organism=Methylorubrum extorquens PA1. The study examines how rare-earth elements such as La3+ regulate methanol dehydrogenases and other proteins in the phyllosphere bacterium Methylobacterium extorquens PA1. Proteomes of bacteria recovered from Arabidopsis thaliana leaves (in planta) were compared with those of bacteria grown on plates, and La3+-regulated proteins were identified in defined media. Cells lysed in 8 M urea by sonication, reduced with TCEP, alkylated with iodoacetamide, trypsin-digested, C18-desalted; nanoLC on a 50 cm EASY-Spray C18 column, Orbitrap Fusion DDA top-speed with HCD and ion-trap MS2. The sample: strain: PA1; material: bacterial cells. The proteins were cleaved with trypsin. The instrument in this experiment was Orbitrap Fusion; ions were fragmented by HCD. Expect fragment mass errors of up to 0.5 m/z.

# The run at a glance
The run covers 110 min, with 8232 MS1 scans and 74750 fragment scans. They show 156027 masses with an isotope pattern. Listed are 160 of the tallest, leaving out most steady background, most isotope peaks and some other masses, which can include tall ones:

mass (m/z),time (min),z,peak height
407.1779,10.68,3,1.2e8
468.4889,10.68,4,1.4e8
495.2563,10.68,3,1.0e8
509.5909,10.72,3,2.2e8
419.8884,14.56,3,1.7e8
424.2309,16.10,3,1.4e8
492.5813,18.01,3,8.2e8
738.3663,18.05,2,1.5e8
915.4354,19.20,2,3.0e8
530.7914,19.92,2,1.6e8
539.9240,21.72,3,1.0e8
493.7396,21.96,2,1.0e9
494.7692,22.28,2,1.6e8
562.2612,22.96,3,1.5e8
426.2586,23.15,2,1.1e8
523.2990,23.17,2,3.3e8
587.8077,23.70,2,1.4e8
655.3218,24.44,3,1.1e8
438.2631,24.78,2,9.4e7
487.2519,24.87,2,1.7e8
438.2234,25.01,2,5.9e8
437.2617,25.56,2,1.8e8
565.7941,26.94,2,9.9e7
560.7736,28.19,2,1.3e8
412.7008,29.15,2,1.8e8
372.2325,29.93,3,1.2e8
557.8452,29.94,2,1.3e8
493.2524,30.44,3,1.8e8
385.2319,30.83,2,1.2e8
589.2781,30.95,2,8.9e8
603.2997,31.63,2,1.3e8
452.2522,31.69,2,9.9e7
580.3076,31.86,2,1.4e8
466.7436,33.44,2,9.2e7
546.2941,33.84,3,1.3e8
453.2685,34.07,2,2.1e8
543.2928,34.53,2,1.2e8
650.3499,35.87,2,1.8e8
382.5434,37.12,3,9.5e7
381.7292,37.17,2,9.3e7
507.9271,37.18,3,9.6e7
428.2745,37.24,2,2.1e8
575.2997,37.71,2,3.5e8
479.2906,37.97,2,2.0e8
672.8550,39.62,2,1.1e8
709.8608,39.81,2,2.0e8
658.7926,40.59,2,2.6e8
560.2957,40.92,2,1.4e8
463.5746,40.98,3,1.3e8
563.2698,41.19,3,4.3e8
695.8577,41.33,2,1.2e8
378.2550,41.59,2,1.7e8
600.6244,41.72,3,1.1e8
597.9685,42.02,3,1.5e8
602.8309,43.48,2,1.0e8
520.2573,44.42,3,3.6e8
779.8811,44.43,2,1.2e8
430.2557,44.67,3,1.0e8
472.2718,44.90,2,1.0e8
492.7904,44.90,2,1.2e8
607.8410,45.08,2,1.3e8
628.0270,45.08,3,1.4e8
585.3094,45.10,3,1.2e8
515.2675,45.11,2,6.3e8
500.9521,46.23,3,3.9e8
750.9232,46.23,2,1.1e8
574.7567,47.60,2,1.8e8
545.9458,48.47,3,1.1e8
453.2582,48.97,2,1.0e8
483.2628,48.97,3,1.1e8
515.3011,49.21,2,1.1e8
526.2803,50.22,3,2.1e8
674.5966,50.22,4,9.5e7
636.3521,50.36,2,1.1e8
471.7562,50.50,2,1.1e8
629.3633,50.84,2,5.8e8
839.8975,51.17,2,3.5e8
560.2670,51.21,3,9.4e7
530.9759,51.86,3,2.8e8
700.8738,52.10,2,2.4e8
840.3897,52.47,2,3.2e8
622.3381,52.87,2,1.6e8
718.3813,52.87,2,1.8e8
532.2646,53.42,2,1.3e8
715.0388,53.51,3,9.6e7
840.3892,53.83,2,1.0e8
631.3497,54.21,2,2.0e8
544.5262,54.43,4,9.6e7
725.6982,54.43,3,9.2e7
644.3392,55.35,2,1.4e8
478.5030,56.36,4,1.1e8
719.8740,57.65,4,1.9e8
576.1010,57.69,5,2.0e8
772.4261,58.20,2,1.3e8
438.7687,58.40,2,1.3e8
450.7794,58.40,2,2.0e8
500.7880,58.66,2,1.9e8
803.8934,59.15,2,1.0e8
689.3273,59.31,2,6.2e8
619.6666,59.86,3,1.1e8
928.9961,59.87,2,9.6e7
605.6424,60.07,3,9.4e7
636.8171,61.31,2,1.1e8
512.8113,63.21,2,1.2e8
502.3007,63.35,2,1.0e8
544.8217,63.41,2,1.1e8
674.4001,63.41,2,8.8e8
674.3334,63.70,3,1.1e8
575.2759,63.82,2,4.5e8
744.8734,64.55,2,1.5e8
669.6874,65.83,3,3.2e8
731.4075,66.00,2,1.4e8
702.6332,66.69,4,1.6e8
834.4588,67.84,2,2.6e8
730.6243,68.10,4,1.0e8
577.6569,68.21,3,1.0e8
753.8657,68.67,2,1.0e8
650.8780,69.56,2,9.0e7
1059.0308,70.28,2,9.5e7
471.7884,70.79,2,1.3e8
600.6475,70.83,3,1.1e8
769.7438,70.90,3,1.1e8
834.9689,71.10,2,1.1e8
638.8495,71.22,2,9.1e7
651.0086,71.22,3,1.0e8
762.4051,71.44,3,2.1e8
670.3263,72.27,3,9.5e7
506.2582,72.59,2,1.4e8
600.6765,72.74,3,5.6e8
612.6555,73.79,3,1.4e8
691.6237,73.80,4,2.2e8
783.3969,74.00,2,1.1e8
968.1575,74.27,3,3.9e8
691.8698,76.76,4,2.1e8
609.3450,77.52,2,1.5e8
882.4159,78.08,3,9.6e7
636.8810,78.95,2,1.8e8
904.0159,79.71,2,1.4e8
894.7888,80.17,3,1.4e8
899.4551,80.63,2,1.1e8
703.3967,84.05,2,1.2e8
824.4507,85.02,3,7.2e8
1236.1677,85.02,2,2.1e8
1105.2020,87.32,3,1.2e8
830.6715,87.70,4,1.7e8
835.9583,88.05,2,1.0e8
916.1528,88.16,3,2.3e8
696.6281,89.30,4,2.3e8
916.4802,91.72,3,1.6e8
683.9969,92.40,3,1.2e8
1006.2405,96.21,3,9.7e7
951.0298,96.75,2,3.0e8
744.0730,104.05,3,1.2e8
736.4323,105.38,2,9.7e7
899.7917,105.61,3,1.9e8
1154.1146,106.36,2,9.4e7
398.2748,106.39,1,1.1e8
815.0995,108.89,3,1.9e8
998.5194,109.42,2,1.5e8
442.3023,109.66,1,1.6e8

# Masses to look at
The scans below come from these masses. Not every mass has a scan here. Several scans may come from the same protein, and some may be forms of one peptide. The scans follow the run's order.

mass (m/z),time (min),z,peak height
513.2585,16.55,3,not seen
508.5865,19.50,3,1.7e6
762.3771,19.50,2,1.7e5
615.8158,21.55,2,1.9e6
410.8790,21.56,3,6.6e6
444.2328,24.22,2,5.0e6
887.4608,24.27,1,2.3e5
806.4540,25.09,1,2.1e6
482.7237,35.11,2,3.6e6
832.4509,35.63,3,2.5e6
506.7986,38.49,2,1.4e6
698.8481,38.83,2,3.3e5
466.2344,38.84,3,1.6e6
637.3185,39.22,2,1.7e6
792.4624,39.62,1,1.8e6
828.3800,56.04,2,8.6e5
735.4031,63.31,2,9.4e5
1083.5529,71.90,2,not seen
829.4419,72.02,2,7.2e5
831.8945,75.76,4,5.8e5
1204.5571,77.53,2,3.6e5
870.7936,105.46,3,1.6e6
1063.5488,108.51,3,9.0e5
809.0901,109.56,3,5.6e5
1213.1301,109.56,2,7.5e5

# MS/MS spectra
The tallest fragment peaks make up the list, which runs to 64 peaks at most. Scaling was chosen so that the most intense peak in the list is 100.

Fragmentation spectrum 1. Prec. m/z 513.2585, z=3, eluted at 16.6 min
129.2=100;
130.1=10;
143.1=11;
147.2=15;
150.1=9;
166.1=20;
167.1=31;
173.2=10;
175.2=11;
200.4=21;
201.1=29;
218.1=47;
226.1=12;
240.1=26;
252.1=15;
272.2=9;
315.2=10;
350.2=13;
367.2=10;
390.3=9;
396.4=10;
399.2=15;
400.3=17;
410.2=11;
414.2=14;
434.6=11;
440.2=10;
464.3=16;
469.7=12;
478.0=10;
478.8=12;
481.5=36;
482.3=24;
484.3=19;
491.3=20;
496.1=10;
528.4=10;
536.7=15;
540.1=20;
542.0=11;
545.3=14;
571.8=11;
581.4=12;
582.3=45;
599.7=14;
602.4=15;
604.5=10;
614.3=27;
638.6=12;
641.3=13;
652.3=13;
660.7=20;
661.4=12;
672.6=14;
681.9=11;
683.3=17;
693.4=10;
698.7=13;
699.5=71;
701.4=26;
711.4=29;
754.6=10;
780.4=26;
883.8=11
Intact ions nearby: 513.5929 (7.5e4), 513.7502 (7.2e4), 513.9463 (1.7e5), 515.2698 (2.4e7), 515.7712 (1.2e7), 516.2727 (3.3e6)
Matched peaks: 147.2 is y1 +K, 218.1 is y2 +A, 602.4 is y6, 699.5 is y7 +P, 478.8 is y9(2+) +EK, 672.6 is y14(2+), 252.1 is b2 +(cam)-HG, 410.2 is b4 +AS, 582.3 is b6 +GD, 711.4 is b7 +E, 129.2 is y1-18, 315.2 is y3-18, 528.4 is y5-17, 167.1 is a1
Proposed sequence: (cam)-HGASGDEKPGLVDAK (fairly confident)
Source protein: 2-hydroxyhepta-2,4-diene-1,7-dioate isomerase (BK022_11600, A0A1S1P5R6, Methylorubrum extorquens)

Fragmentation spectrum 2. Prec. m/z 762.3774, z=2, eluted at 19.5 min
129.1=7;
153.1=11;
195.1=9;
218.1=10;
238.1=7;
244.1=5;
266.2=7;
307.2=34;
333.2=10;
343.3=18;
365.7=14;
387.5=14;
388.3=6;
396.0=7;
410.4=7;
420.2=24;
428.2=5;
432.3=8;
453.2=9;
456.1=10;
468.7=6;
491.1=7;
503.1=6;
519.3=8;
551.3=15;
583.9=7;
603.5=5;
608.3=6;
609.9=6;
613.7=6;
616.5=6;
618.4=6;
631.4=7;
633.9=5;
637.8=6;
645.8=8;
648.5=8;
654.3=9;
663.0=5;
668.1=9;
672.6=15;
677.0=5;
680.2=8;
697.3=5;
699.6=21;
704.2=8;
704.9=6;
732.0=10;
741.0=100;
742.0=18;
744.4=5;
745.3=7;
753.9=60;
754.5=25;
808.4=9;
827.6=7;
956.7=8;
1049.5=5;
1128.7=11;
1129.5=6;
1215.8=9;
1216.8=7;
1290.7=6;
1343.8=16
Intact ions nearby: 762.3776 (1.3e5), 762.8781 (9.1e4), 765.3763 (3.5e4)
Relative to scan 1, this peptide measures about 14.01 Da lighter. Shared peaks include that scan's y2, y7 and y14(2+). Shifted by that mass: that scan's b2 to 238.1, b7 to 697.3.
Matched peaks: 218.1 is y2 +AK, 333.2 is y3 +D, 432.3 is y4 +V, 699.6 is y7 +PGL, 827.6 is y8 +K, 956.7 is y9 +E, 1128.7 is y11 +GD, 1215.8 is y12 +S, 608.3 is y12(2+), 1343.8 is y14 +GA, 672.6 is y14(2+), 238.1 is b2 +(carb)-HG, 453.2 is b5 +ASG, 697.3 is b7 +DE, 129.1 is y1-18, 808.4 is b8-17, 153.1 is a1, 753.9 is parent-18(2+), 1129.5 is y11+i, 1216.8 is y12+i
Proposed sequence: (carb)-HGASGDEKPGLVDAK (fairly confident)
Source protein: 2-hydroxyhepta-2,4-diene-1,7-dioate isomerase (BK022_11600, A0A1S1P5R6, Methylorubrum extorquens)

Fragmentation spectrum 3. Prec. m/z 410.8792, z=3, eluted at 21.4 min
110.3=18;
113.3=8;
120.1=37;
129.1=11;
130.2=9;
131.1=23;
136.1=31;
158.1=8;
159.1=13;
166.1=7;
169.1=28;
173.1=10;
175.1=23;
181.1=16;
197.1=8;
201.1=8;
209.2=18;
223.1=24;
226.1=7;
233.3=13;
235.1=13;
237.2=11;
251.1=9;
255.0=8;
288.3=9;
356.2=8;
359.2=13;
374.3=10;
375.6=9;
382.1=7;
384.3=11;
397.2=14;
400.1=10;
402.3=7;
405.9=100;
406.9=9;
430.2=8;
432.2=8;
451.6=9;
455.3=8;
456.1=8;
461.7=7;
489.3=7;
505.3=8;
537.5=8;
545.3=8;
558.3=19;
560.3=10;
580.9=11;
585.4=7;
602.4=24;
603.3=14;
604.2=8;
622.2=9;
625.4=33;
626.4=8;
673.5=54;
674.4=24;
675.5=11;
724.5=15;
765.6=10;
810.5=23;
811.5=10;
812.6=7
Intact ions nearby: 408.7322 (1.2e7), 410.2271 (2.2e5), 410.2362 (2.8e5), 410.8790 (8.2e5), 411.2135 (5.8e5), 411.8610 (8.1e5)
Matched peaks: 175.1 is y1 +R, 288.3 is y2 +L, 359.2 is y3 +A, 602.4 is y5 +NE, 673.5 is y6 +A, 810.5 is y7 +H, 405.9 is y7(2+), 455.3 is y8(2+) +V, 159.1 is b2 +AS, 558.3 is b5 +YVH, 158.1 is y1-17, 585.4 is y5-17, 131.1 is a2, 110.3 is H immonium, 136.1 is Y immonium, 674.4 is y6+i, 811.5 is y7+i
Proposed sequence: ASYVHANEALR (confident)
Source protein: 2-hydroxyhepta-2,4-diene-1,7-dioate isomerase (BK022_11600, A0A1S1P5R6, Methylorubrum extorquens)

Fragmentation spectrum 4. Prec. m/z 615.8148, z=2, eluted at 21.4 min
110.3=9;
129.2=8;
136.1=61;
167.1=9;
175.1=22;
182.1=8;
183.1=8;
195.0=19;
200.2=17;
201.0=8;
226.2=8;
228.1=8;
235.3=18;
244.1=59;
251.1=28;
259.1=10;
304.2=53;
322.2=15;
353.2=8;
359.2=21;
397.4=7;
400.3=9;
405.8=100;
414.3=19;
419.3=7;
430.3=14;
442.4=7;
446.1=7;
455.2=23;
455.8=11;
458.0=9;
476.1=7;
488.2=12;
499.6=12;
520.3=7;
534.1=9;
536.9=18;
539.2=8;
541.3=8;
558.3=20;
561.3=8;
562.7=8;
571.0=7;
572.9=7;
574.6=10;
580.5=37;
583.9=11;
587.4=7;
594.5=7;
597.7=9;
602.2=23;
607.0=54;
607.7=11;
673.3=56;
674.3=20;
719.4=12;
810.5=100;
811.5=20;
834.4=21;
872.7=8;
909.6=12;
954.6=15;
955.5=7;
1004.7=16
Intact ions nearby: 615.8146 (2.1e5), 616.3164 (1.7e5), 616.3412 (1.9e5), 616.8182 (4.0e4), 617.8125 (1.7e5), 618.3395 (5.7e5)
The same neutral mass as scan 3, at another charge and at about the same time. Shared peaks include scan 3's b5, y1, y3, y5, y6, y7, y7(2+) and y8(2+).
Matched peaks: 175.1 is y1 +R, 359.2 is y3 +AL, 488.2 is y4 +E, 602.2 is y5 +N, 673.3 is y6 +A, 810.5 is y7 +H, 405.8 is y7(2+), 909.6 is y8 +V, 455.2 is y8(2+), 536.9 is y9(2+) +Y, 580.5 is y10(2+) +S, 322.2 is b3 +ASY, 558.3 is b5 +VH, 304.2 is b3-18, 541.3 is b5-17, 607.0 is parent-18(2+), 136.1 is Y immonium, 674.3 is y6+i, 811.5 is y7+i
Proposed sequence: ASYVHANEALR (confident)
Source protein: 2-hydroxyhepta-2,4-diene-1,7-dioate isomerase (BK022_11600, A0A1S1P5R6, Methylorubrum extorquens)

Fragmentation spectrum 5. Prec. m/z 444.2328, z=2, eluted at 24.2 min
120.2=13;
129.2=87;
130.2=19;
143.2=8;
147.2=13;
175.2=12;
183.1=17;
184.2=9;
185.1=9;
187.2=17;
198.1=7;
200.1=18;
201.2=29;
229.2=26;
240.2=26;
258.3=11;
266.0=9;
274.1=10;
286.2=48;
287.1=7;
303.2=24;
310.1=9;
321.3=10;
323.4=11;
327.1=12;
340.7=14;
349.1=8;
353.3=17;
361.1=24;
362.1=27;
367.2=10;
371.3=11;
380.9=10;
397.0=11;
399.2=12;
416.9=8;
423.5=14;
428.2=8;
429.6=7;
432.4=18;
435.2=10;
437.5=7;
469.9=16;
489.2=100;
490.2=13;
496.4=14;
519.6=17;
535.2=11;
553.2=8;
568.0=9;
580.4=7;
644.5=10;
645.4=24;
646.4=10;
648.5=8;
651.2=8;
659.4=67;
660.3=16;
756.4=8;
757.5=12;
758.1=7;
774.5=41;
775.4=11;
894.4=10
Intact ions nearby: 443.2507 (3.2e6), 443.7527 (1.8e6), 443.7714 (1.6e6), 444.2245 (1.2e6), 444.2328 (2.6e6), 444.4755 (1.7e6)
Matched peaks: 175.2 is y1 +R, 303.2 is y2 +Q, 432.4 is y3 +E, 489.2 is y4 +G, 659.4 is y6 +GL, 774.5 is y7 +D, 229.2 is b2 +ID, 286.2 is b3 +G, 399.2 is b4 +L, 756.4 is y7-18, 201.2 is a2, 258.3 is a3, 435.2 is parent-18(2+), 490.2 is y4+i, 660.3 is y6+i, 775.4 is y7+i
Proposed sequence: IDGLGEQR (confident)
Source protein: 2-hydroxyhepta-2,4-diene-1,7-dioate isomerase (BK022_11600, A0A1S1P5R6, Methylorubrum extorquens)

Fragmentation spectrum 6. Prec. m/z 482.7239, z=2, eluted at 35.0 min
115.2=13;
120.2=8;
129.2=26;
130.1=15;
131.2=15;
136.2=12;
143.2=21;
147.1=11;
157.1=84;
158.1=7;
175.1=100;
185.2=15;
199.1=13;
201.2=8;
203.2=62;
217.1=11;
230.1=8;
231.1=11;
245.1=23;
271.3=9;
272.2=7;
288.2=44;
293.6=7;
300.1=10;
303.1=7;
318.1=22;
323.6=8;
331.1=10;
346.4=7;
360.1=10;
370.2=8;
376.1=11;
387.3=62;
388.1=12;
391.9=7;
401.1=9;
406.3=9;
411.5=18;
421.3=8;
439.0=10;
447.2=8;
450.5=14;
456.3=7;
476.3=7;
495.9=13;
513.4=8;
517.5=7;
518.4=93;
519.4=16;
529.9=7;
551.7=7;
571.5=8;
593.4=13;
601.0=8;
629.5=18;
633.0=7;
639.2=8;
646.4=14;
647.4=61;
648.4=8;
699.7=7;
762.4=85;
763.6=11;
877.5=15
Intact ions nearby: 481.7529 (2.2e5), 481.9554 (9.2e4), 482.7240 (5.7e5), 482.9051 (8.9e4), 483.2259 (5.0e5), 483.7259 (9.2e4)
Matched peaks: 288.2 is y2 +LR, 387.3 is y3 +V, 518.4 is y4 +M, 647.4 is y5 +E, 762.4 is y6 +D, 877.5 is y7 +D, 203.2 is b2 +SD, 318.1 is b3 +D, 447.2 is b4 +E, 157.1 is y1-18, 185.2 is b2-18, 300.1 is b3-18, 175.1 is y1 or a2, 388.1 is y3+i, 519.4 is y4+i, 648.4 is y5+i, 763.6 is y6+i
Proposed sequence: SDDEMVLR (confident)
Source protein: 2-hydroxyhepta-2,4-diene-1,7-dioate isomerase (BK022_11600, A0A1S1P5R6, Methylorubrum extorquens)

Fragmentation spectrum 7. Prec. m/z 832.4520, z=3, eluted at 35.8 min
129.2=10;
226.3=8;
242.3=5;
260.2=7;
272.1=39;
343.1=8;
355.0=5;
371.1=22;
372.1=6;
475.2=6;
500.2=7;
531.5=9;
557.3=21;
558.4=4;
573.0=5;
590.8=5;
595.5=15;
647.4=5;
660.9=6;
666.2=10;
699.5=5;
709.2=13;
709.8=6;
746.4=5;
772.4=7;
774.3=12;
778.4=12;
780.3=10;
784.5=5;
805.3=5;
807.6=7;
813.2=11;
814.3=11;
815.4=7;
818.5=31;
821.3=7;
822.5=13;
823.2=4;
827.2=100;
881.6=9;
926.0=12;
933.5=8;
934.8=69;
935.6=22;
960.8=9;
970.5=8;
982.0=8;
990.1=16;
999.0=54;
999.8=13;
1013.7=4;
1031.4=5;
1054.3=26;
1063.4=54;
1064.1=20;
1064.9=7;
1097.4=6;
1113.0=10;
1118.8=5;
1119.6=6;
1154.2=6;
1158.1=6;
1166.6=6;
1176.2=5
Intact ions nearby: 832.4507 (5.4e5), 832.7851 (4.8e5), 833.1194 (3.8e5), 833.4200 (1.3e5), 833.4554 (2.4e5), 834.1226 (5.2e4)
Matched peaks: none made
Proposed sequence: no peptide assigned

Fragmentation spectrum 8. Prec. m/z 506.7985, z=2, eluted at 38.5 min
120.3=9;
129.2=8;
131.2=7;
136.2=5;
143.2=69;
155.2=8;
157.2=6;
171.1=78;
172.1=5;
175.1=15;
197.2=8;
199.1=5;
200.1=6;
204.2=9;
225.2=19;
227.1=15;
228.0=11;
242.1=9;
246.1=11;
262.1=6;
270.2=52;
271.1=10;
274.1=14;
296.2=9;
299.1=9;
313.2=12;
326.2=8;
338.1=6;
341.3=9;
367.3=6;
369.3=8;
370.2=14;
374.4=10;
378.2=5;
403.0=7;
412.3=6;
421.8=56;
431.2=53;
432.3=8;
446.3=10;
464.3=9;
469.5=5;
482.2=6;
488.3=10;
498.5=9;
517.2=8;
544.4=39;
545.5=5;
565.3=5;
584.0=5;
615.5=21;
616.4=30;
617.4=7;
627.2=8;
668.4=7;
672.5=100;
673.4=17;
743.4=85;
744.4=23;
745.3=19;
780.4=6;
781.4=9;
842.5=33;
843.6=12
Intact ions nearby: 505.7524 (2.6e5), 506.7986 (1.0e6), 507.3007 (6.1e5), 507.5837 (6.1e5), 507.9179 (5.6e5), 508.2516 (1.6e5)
Matched peaks: 175.1 is y1 +R, 246.1 is y2 +A, 431.2 is y4 +GQ, 544.4 is y5 +L, 615.5 is y6 +A, 672.5 is y7 +G, 743.4 is y8 +A, 842.5 is y9 +V, 421.8 is y9(2+), 171.1 is b2 +GI, 270.2 is b3 +V, 341.3 is b4 +A, 157.2 is y1-18, 143.2 is a2, 242.1 is a3, 313.2 is a4, 432.3 is y4+i, 545.5 is y5+i, 673.4 is y7+i, 744.4 is y8+i, 843.6 is y9+i
Proposed sequence: GIVAGALGQAR (confident)
Source protein: 23S rRNA (Uracil-5-)-methyltransferase (rumA, A0A2N9AK84, Methylorubrum extorquens)

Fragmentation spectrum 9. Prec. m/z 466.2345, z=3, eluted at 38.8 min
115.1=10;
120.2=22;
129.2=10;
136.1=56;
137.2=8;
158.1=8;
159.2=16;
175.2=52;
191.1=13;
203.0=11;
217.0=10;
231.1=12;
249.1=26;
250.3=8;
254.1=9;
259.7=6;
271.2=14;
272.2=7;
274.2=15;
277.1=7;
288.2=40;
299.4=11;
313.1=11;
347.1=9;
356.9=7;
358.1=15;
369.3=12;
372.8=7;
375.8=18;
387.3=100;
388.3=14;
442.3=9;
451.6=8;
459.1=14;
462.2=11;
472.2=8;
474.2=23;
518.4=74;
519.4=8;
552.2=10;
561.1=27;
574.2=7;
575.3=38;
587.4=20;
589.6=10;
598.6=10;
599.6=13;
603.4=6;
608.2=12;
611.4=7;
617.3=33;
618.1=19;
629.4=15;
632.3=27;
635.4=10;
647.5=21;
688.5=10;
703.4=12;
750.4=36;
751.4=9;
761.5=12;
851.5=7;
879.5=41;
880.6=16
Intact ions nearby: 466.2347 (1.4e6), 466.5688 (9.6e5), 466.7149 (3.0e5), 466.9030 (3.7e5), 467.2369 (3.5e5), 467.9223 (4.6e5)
Compared with scan 6, the neutral mass is about 432.25 Da heavier. The peaks in common include that scan's y2, y3, y4 and y5. Shifted by that mass: scan 6's b2 to 635.4 (b5 here), b3 to 750.4 (b6 here), b4 to 879.5 (b7 here).
Matched peaks: 175.2 is y1 +R, 288.2 is y2 +L, 387.3 is y3 +V, 518.4 is y4 +M, 259.7 is y4(2+), 647.5 is y5 +E, 561.1 is y9(2+), 617.3 is y10(2+) +L, 277.1 is b2 +YL, 635.4 is b5 +RSD, 750.4 is b6 +D, 375.8 is b6(2+), 879.5 is b7 +E, 158.1 is y1-17, 271.2 is y2-17, 372.8 is y6-18(2+), 249.1 is a2, 136.1 is Y immonium, 388.3 is y3+i, 519.4 is y4+i, 751.4 is b6+i, 880.6 is b7+i
Proposed sequence: YLRSDDEMVLR (confident)
Source protein: 2-hydroxyhepta-2,4-diene-1,7-dioate isomerase (BK022_11600, A0A1S1P5R6, Methylorubrum extorquens)

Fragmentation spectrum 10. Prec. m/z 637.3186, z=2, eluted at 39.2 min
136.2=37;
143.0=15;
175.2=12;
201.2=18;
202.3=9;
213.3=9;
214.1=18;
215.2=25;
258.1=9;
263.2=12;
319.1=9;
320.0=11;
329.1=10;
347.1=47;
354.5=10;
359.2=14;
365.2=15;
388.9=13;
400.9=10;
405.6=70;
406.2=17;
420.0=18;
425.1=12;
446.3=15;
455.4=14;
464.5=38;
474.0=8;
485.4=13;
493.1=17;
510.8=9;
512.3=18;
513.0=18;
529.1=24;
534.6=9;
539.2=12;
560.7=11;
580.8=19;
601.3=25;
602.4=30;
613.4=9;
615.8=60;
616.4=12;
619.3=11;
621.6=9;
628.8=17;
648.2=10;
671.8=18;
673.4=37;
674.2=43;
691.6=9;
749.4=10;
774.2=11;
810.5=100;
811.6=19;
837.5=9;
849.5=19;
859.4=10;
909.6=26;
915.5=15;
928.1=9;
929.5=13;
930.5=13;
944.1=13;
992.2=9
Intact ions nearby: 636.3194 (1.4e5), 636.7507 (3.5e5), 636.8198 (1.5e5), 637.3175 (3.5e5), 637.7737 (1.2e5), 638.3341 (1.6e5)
Against scan 3, this peptide measures about 43.01 Da heavier. Recurring here: scan 3's y1, y3, y5, y6, y7, y7(2+) and y8(2+). Moved by the same mass: scan 3's b5 to 601.3.
Matched peaks: 175.2 is y1 +R, 359.2 is y3 +AL, 602.4 is y5 +NE, 673.4 is y6 +A, 810.5 is y7 +H, 405.6 is y7(2+), 909.6 is y8 +V, 455.4 is y8(2+), 365.2 is b3 +(carb)-ASY, 464.5 is b4 +V, 601.3 is b5 +H, 915.5 is b8 +ANE, 347.1 is b3-18, 446.3 is b4-18, 136.2 is Y immonium, 811.6 is y7+i
Proposed sequence: (carb)-ASYVHANEALR (leaning)
Source protein: 2-hydroxyhepta-2,4-diene-1,7-dioate isomerase (BK022_11600, A0A1S1P5R6, Methylorubrum extorquens), if the peptide is right

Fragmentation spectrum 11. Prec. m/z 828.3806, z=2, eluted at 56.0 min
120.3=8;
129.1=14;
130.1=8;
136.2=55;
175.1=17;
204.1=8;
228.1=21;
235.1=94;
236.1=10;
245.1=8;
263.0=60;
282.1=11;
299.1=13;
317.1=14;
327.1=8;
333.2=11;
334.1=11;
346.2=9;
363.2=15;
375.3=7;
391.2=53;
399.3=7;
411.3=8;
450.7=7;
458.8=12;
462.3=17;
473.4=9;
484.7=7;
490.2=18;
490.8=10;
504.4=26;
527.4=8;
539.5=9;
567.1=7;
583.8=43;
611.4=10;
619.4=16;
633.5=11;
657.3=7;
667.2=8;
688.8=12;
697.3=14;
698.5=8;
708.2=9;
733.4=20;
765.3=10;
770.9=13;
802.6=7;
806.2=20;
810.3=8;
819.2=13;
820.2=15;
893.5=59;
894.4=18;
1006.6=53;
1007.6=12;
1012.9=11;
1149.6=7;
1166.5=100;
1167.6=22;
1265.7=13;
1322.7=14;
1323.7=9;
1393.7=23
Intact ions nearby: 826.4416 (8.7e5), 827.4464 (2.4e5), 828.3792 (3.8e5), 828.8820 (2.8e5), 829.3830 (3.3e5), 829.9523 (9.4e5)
Matched peaks: 175.1 is y1 +R, 504.4 is y4 +LSE, 619.4 is y5 +D, 733.4 is y6 +N, 893.5 is y7 +C(cam), 1006.6 is y8 +I, 1166.5 is y9 +C(cam), 583.8 is y9(2+), 633.5 is y10(2+) +V, 1322.7 is y11 +G, 1393.7 is y12 +A, 697.3 is y12(2+), 263.0 is b2 +YV, 490.2 is b5 +AGV, 1149.6 is y9-17, 245.1 is b2-18, 235.1 is a2, 363.2 is a4, 462.3 is a5, 391.2 is y3 or b4, 1265.7 is y10 or b11, 894.4 is y7+i, 1007.6 is y8+i, 1167.6 is y9+i, 1323.7 is y11+i
Proposed sequence: YVAGVC(cam)IC(cam)NDLSER (confident)
Source protein: 2-hydroxyhepta-2,4-diene-1,7-dioate isomerase (BK022_11600, A0A1S1P5R6, Methylorubrum extorquens)

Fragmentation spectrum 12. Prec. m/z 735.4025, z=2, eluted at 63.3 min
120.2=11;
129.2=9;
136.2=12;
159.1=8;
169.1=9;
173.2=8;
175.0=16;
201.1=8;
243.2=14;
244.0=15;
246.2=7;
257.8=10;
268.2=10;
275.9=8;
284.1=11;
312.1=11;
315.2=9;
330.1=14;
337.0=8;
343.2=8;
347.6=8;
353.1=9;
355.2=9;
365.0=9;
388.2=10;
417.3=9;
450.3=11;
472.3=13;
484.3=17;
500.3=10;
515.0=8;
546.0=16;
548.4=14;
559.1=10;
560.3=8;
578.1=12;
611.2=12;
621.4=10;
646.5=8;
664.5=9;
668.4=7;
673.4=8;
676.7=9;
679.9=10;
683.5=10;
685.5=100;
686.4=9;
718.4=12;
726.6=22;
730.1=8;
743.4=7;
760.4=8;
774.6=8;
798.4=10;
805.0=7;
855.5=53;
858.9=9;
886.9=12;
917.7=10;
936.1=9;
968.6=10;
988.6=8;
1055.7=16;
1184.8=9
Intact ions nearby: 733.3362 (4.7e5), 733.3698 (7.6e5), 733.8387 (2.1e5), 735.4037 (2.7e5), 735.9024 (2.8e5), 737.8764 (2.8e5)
Matched peaks: 175.0 is y1 +R, 246.2 is y2 +A, 388.2 is y4 +AA, 685.5 is y7 +PAE, 343.2 is y7(2+), 798.4 is y8 +L, 855.5 is y9 +G, 968.6 is y10 +L, 1055.7 is y11 +S, 1184.8 is y12 +E, 173.2 is b2 +AT, 500.3 is y5-17, 668.4 is y7-17, 268.2 is b3-18, 484.3 is b5-18, 726.6 is parent-18(2+), 686.4 is y7+i
Proposed sequence: ATLESLGLPAEAAAR (confident)
Source protein: Monovalent cation:proton antiporter-2 (CPA2) family protein (KEC54_14630, A0AAX3W9E8, Methylorubrum extorquens)

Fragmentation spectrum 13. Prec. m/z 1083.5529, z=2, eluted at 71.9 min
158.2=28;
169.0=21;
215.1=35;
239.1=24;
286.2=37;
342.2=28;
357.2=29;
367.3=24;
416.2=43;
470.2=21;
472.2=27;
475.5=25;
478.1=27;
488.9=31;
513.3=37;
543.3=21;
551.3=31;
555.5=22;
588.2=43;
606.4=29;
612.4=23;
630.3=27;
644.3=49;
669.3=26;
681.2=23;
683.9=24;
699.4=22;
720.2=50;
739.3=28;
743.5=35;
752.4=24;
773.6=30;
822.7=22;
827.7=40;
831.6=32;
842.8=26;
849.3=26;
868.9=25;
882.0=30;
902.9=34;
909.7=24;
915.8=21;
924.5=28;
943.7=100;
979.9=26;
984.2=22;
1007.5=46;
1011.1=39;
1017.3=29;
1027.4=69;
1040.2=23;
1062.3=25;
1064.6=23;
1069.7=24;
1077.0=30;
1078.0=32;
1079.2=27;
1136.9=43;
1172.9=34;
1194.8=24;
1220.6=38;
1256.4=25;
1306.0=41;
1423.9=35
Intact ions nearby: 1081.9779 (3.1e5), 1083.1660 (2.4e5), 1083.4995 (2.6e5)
Matched peaks: 588.2 is y5, 773.6 is y7 +NA, 1007.5 is y9 +SF, 1423.9 is y14, 215.1 is b2 +TL, 286.2 is b3 +A, 644.3 is b6 +VMQ, 743.5 is b7 +V, 158.2 is y1-17, 472.2 is y4-17, 367.3 is b4-18, 357.2 is a4 or y3-18
Proposed sequence: TLAVMQVSGGSQSFNAVNSLR (fairly confident)
Source protein: NADPH-dependent FMN reductase ArsH (arsH, A0AAX3WEN6, Methylorubrum extorquens)

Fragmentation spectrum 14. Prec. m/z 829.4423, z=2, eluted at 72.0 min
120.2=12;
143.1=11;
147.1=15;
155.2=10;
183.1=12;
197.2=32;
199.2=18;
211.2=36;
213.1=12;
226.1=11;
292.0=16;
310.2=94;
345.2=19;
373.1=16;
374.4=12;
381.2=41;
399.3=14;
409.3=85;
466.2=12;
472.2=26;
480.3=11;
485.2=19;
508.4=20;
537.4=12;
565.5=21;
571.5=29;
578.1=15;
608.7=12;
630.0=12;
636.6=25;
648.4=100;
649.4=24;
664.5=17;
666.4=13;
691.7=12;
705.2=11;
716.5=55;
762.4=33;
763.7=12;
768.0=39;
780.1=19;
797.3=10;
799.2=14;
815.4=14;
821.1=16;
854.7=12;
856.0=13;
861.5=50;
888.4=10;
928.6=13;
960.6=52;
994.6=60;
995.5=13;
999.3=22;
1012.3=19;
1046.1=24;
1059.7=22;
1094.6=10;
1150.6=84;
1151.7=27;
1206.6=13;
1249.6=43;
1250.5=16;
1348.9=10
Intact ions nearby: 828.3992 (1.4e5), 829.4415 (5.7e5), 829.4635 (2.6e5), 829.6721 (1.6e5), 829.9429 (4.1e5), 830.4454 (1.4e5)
Matched peaks: 648.4 is y6, 994.6 is y9 +AC(cam)D, 1150.6 is y11 +GV, 1249.6 is y12 +V, 780.1 is y15(2+) +PLV, 197.2 is b2 +VP, 310.2 is b3 +L, 409.3 is b4 +V, 508.4 is b5 +V, 565.5 is b6 +G, 664.5 is b7 +V, 480.3 is a5, 537.4 is a6, 636.6 is a7, 120.2 is F immonium, 649.4 is y6+i, 995.5 is y9+i, 1151.7 is y11+i, 1250.5 is y12+i
Proposed sequence: VPLVVGVAC(cam)DPGTFAR (confident)
Source protein: 23S rRNA (Uracil-5-)-methyltransferase (rumA, A0A2N9AK84, Methylorubrum extorquens)

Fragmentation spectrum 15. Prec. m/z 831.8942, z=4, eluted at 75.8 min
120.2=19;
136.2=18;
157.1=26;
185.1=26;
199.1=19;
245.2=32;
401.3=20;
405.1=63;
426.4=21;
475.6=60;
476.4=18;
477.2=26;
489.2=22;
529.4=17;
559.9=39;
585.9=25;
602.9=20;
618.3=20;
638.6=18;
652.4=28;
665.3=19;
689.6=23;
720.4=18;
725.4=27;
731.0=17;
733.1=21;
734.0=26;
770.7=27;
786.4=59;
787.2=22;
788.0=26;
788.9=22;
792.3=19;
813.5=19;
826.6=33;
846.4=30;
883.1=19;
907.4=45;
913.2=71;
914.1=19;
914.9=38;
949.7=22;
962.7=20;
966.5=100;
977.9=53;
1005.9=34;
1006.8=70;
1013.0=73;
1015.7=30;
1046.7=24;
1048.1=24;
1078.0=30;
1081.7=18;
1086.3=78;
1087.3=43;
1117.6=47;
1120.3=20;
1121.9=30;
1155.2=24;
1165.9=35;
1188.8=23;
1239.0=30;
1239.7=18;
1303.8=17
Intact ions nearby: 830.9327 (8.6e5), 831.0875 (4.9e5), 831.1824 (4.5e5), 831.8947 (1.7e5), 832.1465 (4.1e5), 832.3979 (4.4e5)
Matched peaks: 489.2 is y3 +WKR, 245.2 is y3(2+), 618.3 is y4 +E, 689.6 is y5 +A, 1117.6 is y9, 977.9 is y17(2+), 652.4 is y17(3+), 1005.9 is y18(2+) +G, 1086.3 is y19(2+) +C(cam), 1121.9 is y20(2+) +A, 1239.0 is y22(2+) +FS, 913.2 is y24(3+) +PY, 966.5 is y25(3+) +C(cam), 185.1 is b2 +IA, 401.3 is a4, 157.1 is a2 or y1-18, 1188.8 is b22(2+) or y10, 120.2 is F immonium, 136.2 is Y immonium
Proposed sequence: IAPFC(cam)PYFSAC(cam)GGC(cam)AVQHLAPAPYAEWKR (confident)
Source protein: 23S rRNA (Uracil-5-)-methyltransferase (rumA, A0A2N9AK84, Methylorubrum extorquens)

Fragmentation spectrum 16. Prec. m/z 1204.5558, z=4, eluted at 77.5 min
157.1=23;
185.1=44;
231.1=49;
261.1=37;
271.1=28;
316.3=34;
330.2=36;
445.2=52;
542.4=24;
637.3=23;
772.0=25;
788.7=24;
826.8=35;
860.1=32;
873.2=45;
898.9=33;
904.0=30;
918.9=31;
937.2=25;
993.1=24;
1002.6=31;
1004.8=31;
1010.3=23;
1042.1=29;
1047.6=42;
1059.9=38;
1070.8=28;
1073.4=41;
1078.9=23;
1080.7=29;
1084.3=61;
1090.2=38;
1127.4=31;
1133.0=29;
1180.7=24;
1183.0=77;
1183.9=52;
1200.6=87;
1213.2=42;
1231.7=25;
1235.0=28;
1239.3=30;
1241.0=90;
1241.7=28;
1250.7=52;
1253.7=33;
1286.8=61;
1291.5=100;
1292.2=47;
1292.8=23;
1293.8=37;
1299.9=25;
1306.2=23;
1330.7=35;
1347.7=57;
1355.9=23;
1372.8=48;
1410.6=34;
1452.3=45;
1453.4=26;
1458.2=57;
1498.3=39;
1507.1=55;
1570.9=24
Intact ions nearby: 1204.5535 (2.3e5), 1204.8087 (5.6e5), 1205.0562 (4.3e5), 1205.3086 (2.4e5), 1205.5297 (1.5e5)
Matched peaks: none made
Proposed sequence: none found

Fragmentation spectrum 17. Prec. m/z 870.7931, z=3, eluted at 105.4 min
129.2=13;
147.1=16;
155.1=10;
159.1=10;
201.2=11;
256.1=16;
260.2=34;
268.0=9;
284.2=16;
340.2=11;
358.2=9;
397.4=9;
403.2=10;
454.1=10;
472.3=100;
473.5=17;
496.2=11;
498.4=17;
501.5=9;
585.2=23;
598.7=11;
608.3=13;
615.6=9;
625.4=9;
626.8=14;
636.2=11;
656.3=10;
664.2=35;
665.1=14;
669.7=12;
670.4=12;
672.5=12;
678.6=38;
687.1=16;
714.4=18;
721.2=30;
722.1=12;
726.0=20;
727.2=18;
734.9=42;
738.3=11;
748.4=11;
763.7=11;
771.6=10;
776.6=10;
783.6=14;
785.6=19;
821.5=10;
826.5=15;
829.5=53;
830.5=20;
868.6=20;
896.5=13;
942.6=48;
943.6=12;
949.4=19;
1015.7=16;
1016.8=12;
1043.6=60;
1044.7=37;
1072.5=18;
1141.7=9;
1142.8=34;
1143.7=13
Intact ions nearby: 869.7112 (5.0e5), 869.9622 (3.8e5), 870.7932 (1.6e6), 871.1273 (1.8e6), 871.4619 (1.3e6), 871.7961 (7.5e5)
Matched peaks: 147.1 is y1 +K, 260.2 is y2 +L, 472.3 is y4 +PD, 714.4 is y6 +EI, 829.5 is y7 +D, 942.6 is y8 +L, 1043.6 is y9 +T, 1142.8 is y10 +V, 748.4 is b7, 1015.7 is b10 +GPL, 1072.5 is b11 +G, 678.6 is b13(2+) +PW, 734.9 is b14(2+) +L, 726.0 is b14-18(2+), 403.2 is b4 or b8(2+), 159.1 is W immonium, 473.5 is y4+i, 830.5 is y7+i, 943.6 is y8+i, 1016.8 is b10+i, 1044.7 is y9+i, 1143.7 is y10+i
Proposed sequence: GKGC(cam)PTFGPLGPWLVTLDEIPDLK (confident)
Source protein: 2-hydroxyhepta-2,4-diene-1,7-dioate isomerase (BK022_11600, A0A1S1P5R6, Methylorubrum extorquens)

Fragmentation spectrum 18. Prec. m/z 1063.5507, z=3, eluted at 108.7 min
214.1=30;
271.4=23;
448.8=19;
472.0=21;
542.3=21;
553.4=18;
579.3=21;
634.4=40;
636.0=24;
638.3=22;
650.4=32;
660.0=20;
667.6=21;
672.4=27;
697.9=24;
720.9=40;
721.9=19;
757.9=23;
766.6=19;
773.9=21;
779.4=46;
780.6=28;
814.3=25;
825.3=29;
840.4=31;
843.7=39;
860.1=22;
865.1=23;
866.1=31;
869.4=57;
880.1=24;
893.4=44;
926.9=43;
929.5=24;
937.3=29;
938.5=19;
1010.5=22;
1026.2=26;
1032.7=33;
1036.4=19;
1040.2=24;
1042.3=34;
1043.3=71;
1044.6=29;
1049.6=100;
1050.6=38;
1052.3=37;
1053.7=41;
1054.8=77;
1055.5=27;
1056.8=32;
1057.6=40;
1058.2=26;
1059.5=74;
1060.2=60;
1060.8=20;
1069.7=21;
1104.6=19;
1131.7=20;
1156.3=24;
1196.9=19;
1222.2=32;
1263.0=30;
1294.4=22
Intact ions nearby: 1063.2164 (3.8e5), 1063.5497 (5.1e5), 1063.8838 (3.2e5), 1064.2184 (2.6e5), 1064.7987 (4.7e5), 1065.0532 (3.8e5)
Matched peaks: 579.3 is y5, 650.4 is y6 +A, 779.4 is y7 +E, 1104.6 is y10 +LVL, 1060.2 is y21(2+), 1069.7 is b10, 720.9 is b14(2+), 814.3 is b16(2+) +GE, 1042.3 is b21(2+), 840.4 is b17-18(2+), 1057.6 is parent-18(3+), 780.6 is y7+i
Proposed sequence: RVPSPGSFLQATQAGEATLTALVLEAMDEGK at M+1 (tentative)
Source protein: 23S rRNA (Uracil-5-)-methyltransferase (rumA, A0A2N9AK84, Methylorubrum extorquens), if the peptide is right

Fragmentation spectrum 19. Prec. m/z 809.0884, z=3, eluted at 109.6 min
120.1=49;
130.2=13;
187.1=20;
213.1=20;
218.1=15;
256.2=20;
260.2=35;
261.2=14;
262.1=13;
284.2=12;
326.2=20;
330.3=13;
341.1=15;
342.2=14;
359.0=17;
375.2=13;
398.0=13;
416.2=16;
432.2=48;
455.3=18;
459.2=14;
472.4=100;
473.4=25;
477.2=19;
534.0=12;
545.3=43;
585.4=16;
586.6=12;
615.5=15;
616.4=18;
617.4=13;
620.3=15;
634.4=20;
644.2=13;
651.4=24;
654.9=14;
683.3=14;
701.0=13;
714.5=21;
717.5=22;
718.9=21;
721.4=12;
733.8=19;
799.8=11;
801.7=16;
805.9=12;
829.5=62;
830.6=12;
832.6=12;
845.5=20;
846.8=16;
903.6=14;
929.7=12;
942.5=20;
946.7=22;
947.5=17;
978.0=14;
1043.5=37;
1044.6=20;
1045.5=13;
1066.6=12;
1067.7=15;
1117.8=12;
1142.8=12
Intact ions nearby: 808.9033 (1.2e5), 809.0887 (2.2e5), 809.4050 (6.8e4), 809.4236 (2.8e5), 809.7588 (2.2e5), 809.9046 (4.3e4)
Relative to scan 17, this peptide measures about 185.11 Da lighter. Shared peaks include that scan's y2, y4, y6, y7, y8, y9 and y10.
Matched peaks: 260.2 is y2 +LK, 375.2 is y3 +D, 472.4 is y4 +P, 585.4 is y5 +I, 714.5 is y6 +E, 829.5 is y7 +D, 942.5 is y8 +L, 1043.5 is y9 +T, 1142.8 is y10 +V, 721.4 is y12(2+) +WL, 903.6 is y16(2+), 218.1 is b2 +GC(cam), 416.2 is b4 +PT, 620.3 is b6 +FG, 717.5 is b7 +P, 130.2 is y1-17, 455.3 is y4-17, 545.3 is b5-18, 120.1 is F immonium, 473.4 is y4+i, 1044.6 is y9+i
Proposed sequence: GC(cam)PTFGPLGPWLVTLDEIPDLK (confident)
Source protein: 2-hydroxyhepta-2,4-diene-1,7-dioate isomerase (BK022_11600, A0A1S1P5R6, Methylorubrum extorquens)

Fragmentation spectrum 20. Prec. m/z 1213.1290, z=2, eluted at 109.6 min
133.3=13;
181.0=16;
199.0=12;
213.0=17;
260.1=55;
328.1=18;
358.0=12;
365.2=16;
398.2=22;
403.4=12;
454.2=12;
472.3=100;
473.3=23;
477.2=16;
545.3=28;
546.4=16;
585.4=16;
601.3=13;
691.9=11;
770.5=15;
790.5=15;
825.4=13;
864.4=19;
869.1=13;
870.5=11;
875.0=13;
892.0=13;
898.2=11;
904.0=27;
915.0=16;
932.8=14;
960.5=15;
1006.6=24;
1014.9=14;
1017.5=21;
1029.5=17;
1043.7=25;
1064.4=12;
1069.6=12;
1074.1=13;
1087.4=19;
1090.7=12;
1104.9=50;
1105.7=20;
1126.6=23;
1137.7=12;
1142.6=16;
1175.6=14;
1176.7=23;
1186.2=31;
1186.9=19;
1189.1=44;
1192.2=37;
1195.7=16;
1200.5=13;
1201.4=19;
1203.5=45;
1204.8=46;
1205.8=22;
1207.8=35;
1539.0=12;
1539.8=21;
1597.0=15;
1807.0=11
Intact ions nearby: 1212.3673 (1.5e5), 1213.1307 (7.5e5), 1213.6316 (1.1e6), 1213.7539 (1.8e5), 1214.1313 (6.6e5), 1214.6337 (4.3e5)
The same neutral mass as scan 19, at another charge and at about the same time. The peaks in common include scan 19's y2, y4, y5, y9 and y10.
Matched peaks: 260.1 is y2 +LK, 472.3 is y4 +PD, 585.4 is y5 +I, 1043.7 is y9, 1142.6 is y10 +V, 1539.0 is y13 +PWL, 1104.9 is y20(2+), 1597.0 is b15, 454.2 is y4-18, 398.2 is b4-18, 545.3 is b5-18, 473.3 is y4+i
Proposed sequence: GC(cam)PTFGPLGPWLVTLDEIPDLK (fairly confident)
Source protein: 2-hydroxyhepta-2,4-diene-1,7-dioate isomerase (BK022_11600, A0A1S1P5R6, Methylorubrum extorquens)

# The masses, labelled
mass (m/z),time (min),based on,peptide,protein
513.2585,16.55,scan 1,(cam)-HGASGDEKPGLVDAK,"2-hydroxyhepta-2,4-diene-1,7-dioate isomerase (A0A1S1P5R6)"
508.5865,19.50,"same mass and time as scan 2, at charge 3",(carb)-HGASGDEKPGLVDAK,"2-hydroxyhepta-2,4-diene-1,7-dioate isomerase (A0A1S1P5R6)"
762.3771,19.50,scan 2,(carb)-HGASGDEKPGLVDAK,"2-hydroxyhepta-2,4-diene-1,7-dioate isomerase (A0A1S1P5R6)"
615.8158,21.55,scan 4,ASYVHANEALR,"2-hydroxyhepta-2,4-diene-1,7-dioate isomerase (A0A1S1P5R6)"
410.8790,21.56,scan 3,ASYVHANEALR,"2-hydroxyhepta-2,4-diene-1,7-dioate isomerase (A0A1S1P5R6)"
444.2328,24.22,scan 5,IDGLGEQR,"2-hydroxyhepta-2,4-diene-1,7-dioate isomerase (A0A1S1P5R6)"
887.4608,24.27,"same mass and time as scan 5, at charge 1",IDGLGEQR,"2-hydroxyhepta-2,4-diene-1,7-dioate isomerase (A0A1S1P5R6)"
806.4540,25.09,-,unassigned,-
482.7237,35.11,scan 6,SDDEMVLR,"2-hydroxyhepta-2,4-diene-1,7-dioate isomerase (A0A1S1P5R6)"
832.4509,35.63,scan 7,unassigned,-
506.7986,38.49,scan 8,GIVAGALGQAR,rumA
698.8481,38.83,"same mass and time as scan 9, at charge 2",YLRSDDEMVLR,"2-hydroxyhepta-2,4-diene-1,7-dioate isomerase (A0A1S1P5R6)"
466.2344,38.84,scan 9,YLRSDDEMVLR,"2-hydroxyhepta-2,4-diene-1,7-dioate isomerase (A0A1S1P5R6)"
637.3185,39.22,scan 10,(carb)-ASYVHANEALR (uncertain),"2-hydroxyhepta-2,4-diene-1,7-dioate isomerase (A0A1S1P5R6), if the peptide is right"
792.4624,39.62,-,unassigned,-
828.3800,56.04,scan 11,YVAGVC(cam)IC(cam)NDLSER,"2-hydroxyhepta-2,4-diene-1,7-dioate isomerase (A0A1S1P5R6)"
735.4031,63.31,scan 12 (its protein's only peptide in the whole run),ATLESLGLPAEAAAR,Monovalent cation:proton antiporter-2 (CPA2) family protein (A0AAX3W9E8) (rests on one peptide)
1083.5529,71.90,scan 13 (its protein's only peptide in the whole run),TLAVMQVSGGSQSFNAVNSLR,arsH (rests on one peptide)
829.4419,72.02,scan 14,VPLVVGVAC(cam)DPGTFAR,rumA
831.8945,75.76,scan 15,IAPFC(cam)PYFSAC(cam)GGC(cam)AVQHLAPAPYAEWKR,rumA
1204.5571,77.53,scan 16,unassigned,-
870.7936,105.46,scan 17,GKGC(cam)PTFGPLGPWLVTLDEIPDLK,"2-hydroxyhepta-2,4-diene-1,7-dioate isomerase (A0A1S1P5R6)"
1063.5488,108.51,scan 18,RVPSPGSFLQATQAGEATLTALVLEAMDEGK at M+1 (uncertain),"rumA, if the peptide is right"
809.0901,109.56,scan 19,GC(cam)PTFGPLGPWLVTLDEIPDLK,"2-hydroxyhepta-2,4-diene-1,7-dioate isomerase (A0A1S1P5R6)"
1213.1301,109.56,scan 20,GC(cam)PTFGPLGPWLVTLDEIPDLK,"2-hydroxyhepta-2,4-diene-1,7-dioate isomerase (A0A1S1P5R6)"

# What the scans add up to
- Scans 1, 2, 3, 4, 5, 6, 9, 11, 17, 19 and 20: 8 peptides of 2-hydroxyhepta-2,4-diene-1,7-dioate isomerase (BK022_11600, A0A1S1P5R6, Methylorubrum extorquens). These scans cover residues 6-20, 135-159, 172-195 and 256-274 of its 294 residues. Scan 10 may belong here too.
- Scans 8, 14 and 15: 3 peptides of 23S rRNA (Uracil-5-)-methyltransferase (rumA, A0A2N9AK84, Methylorubrum extorquens). These scans cover residues 63-102 and 368-383 of its 431 residues. Scan 18 may belong here too.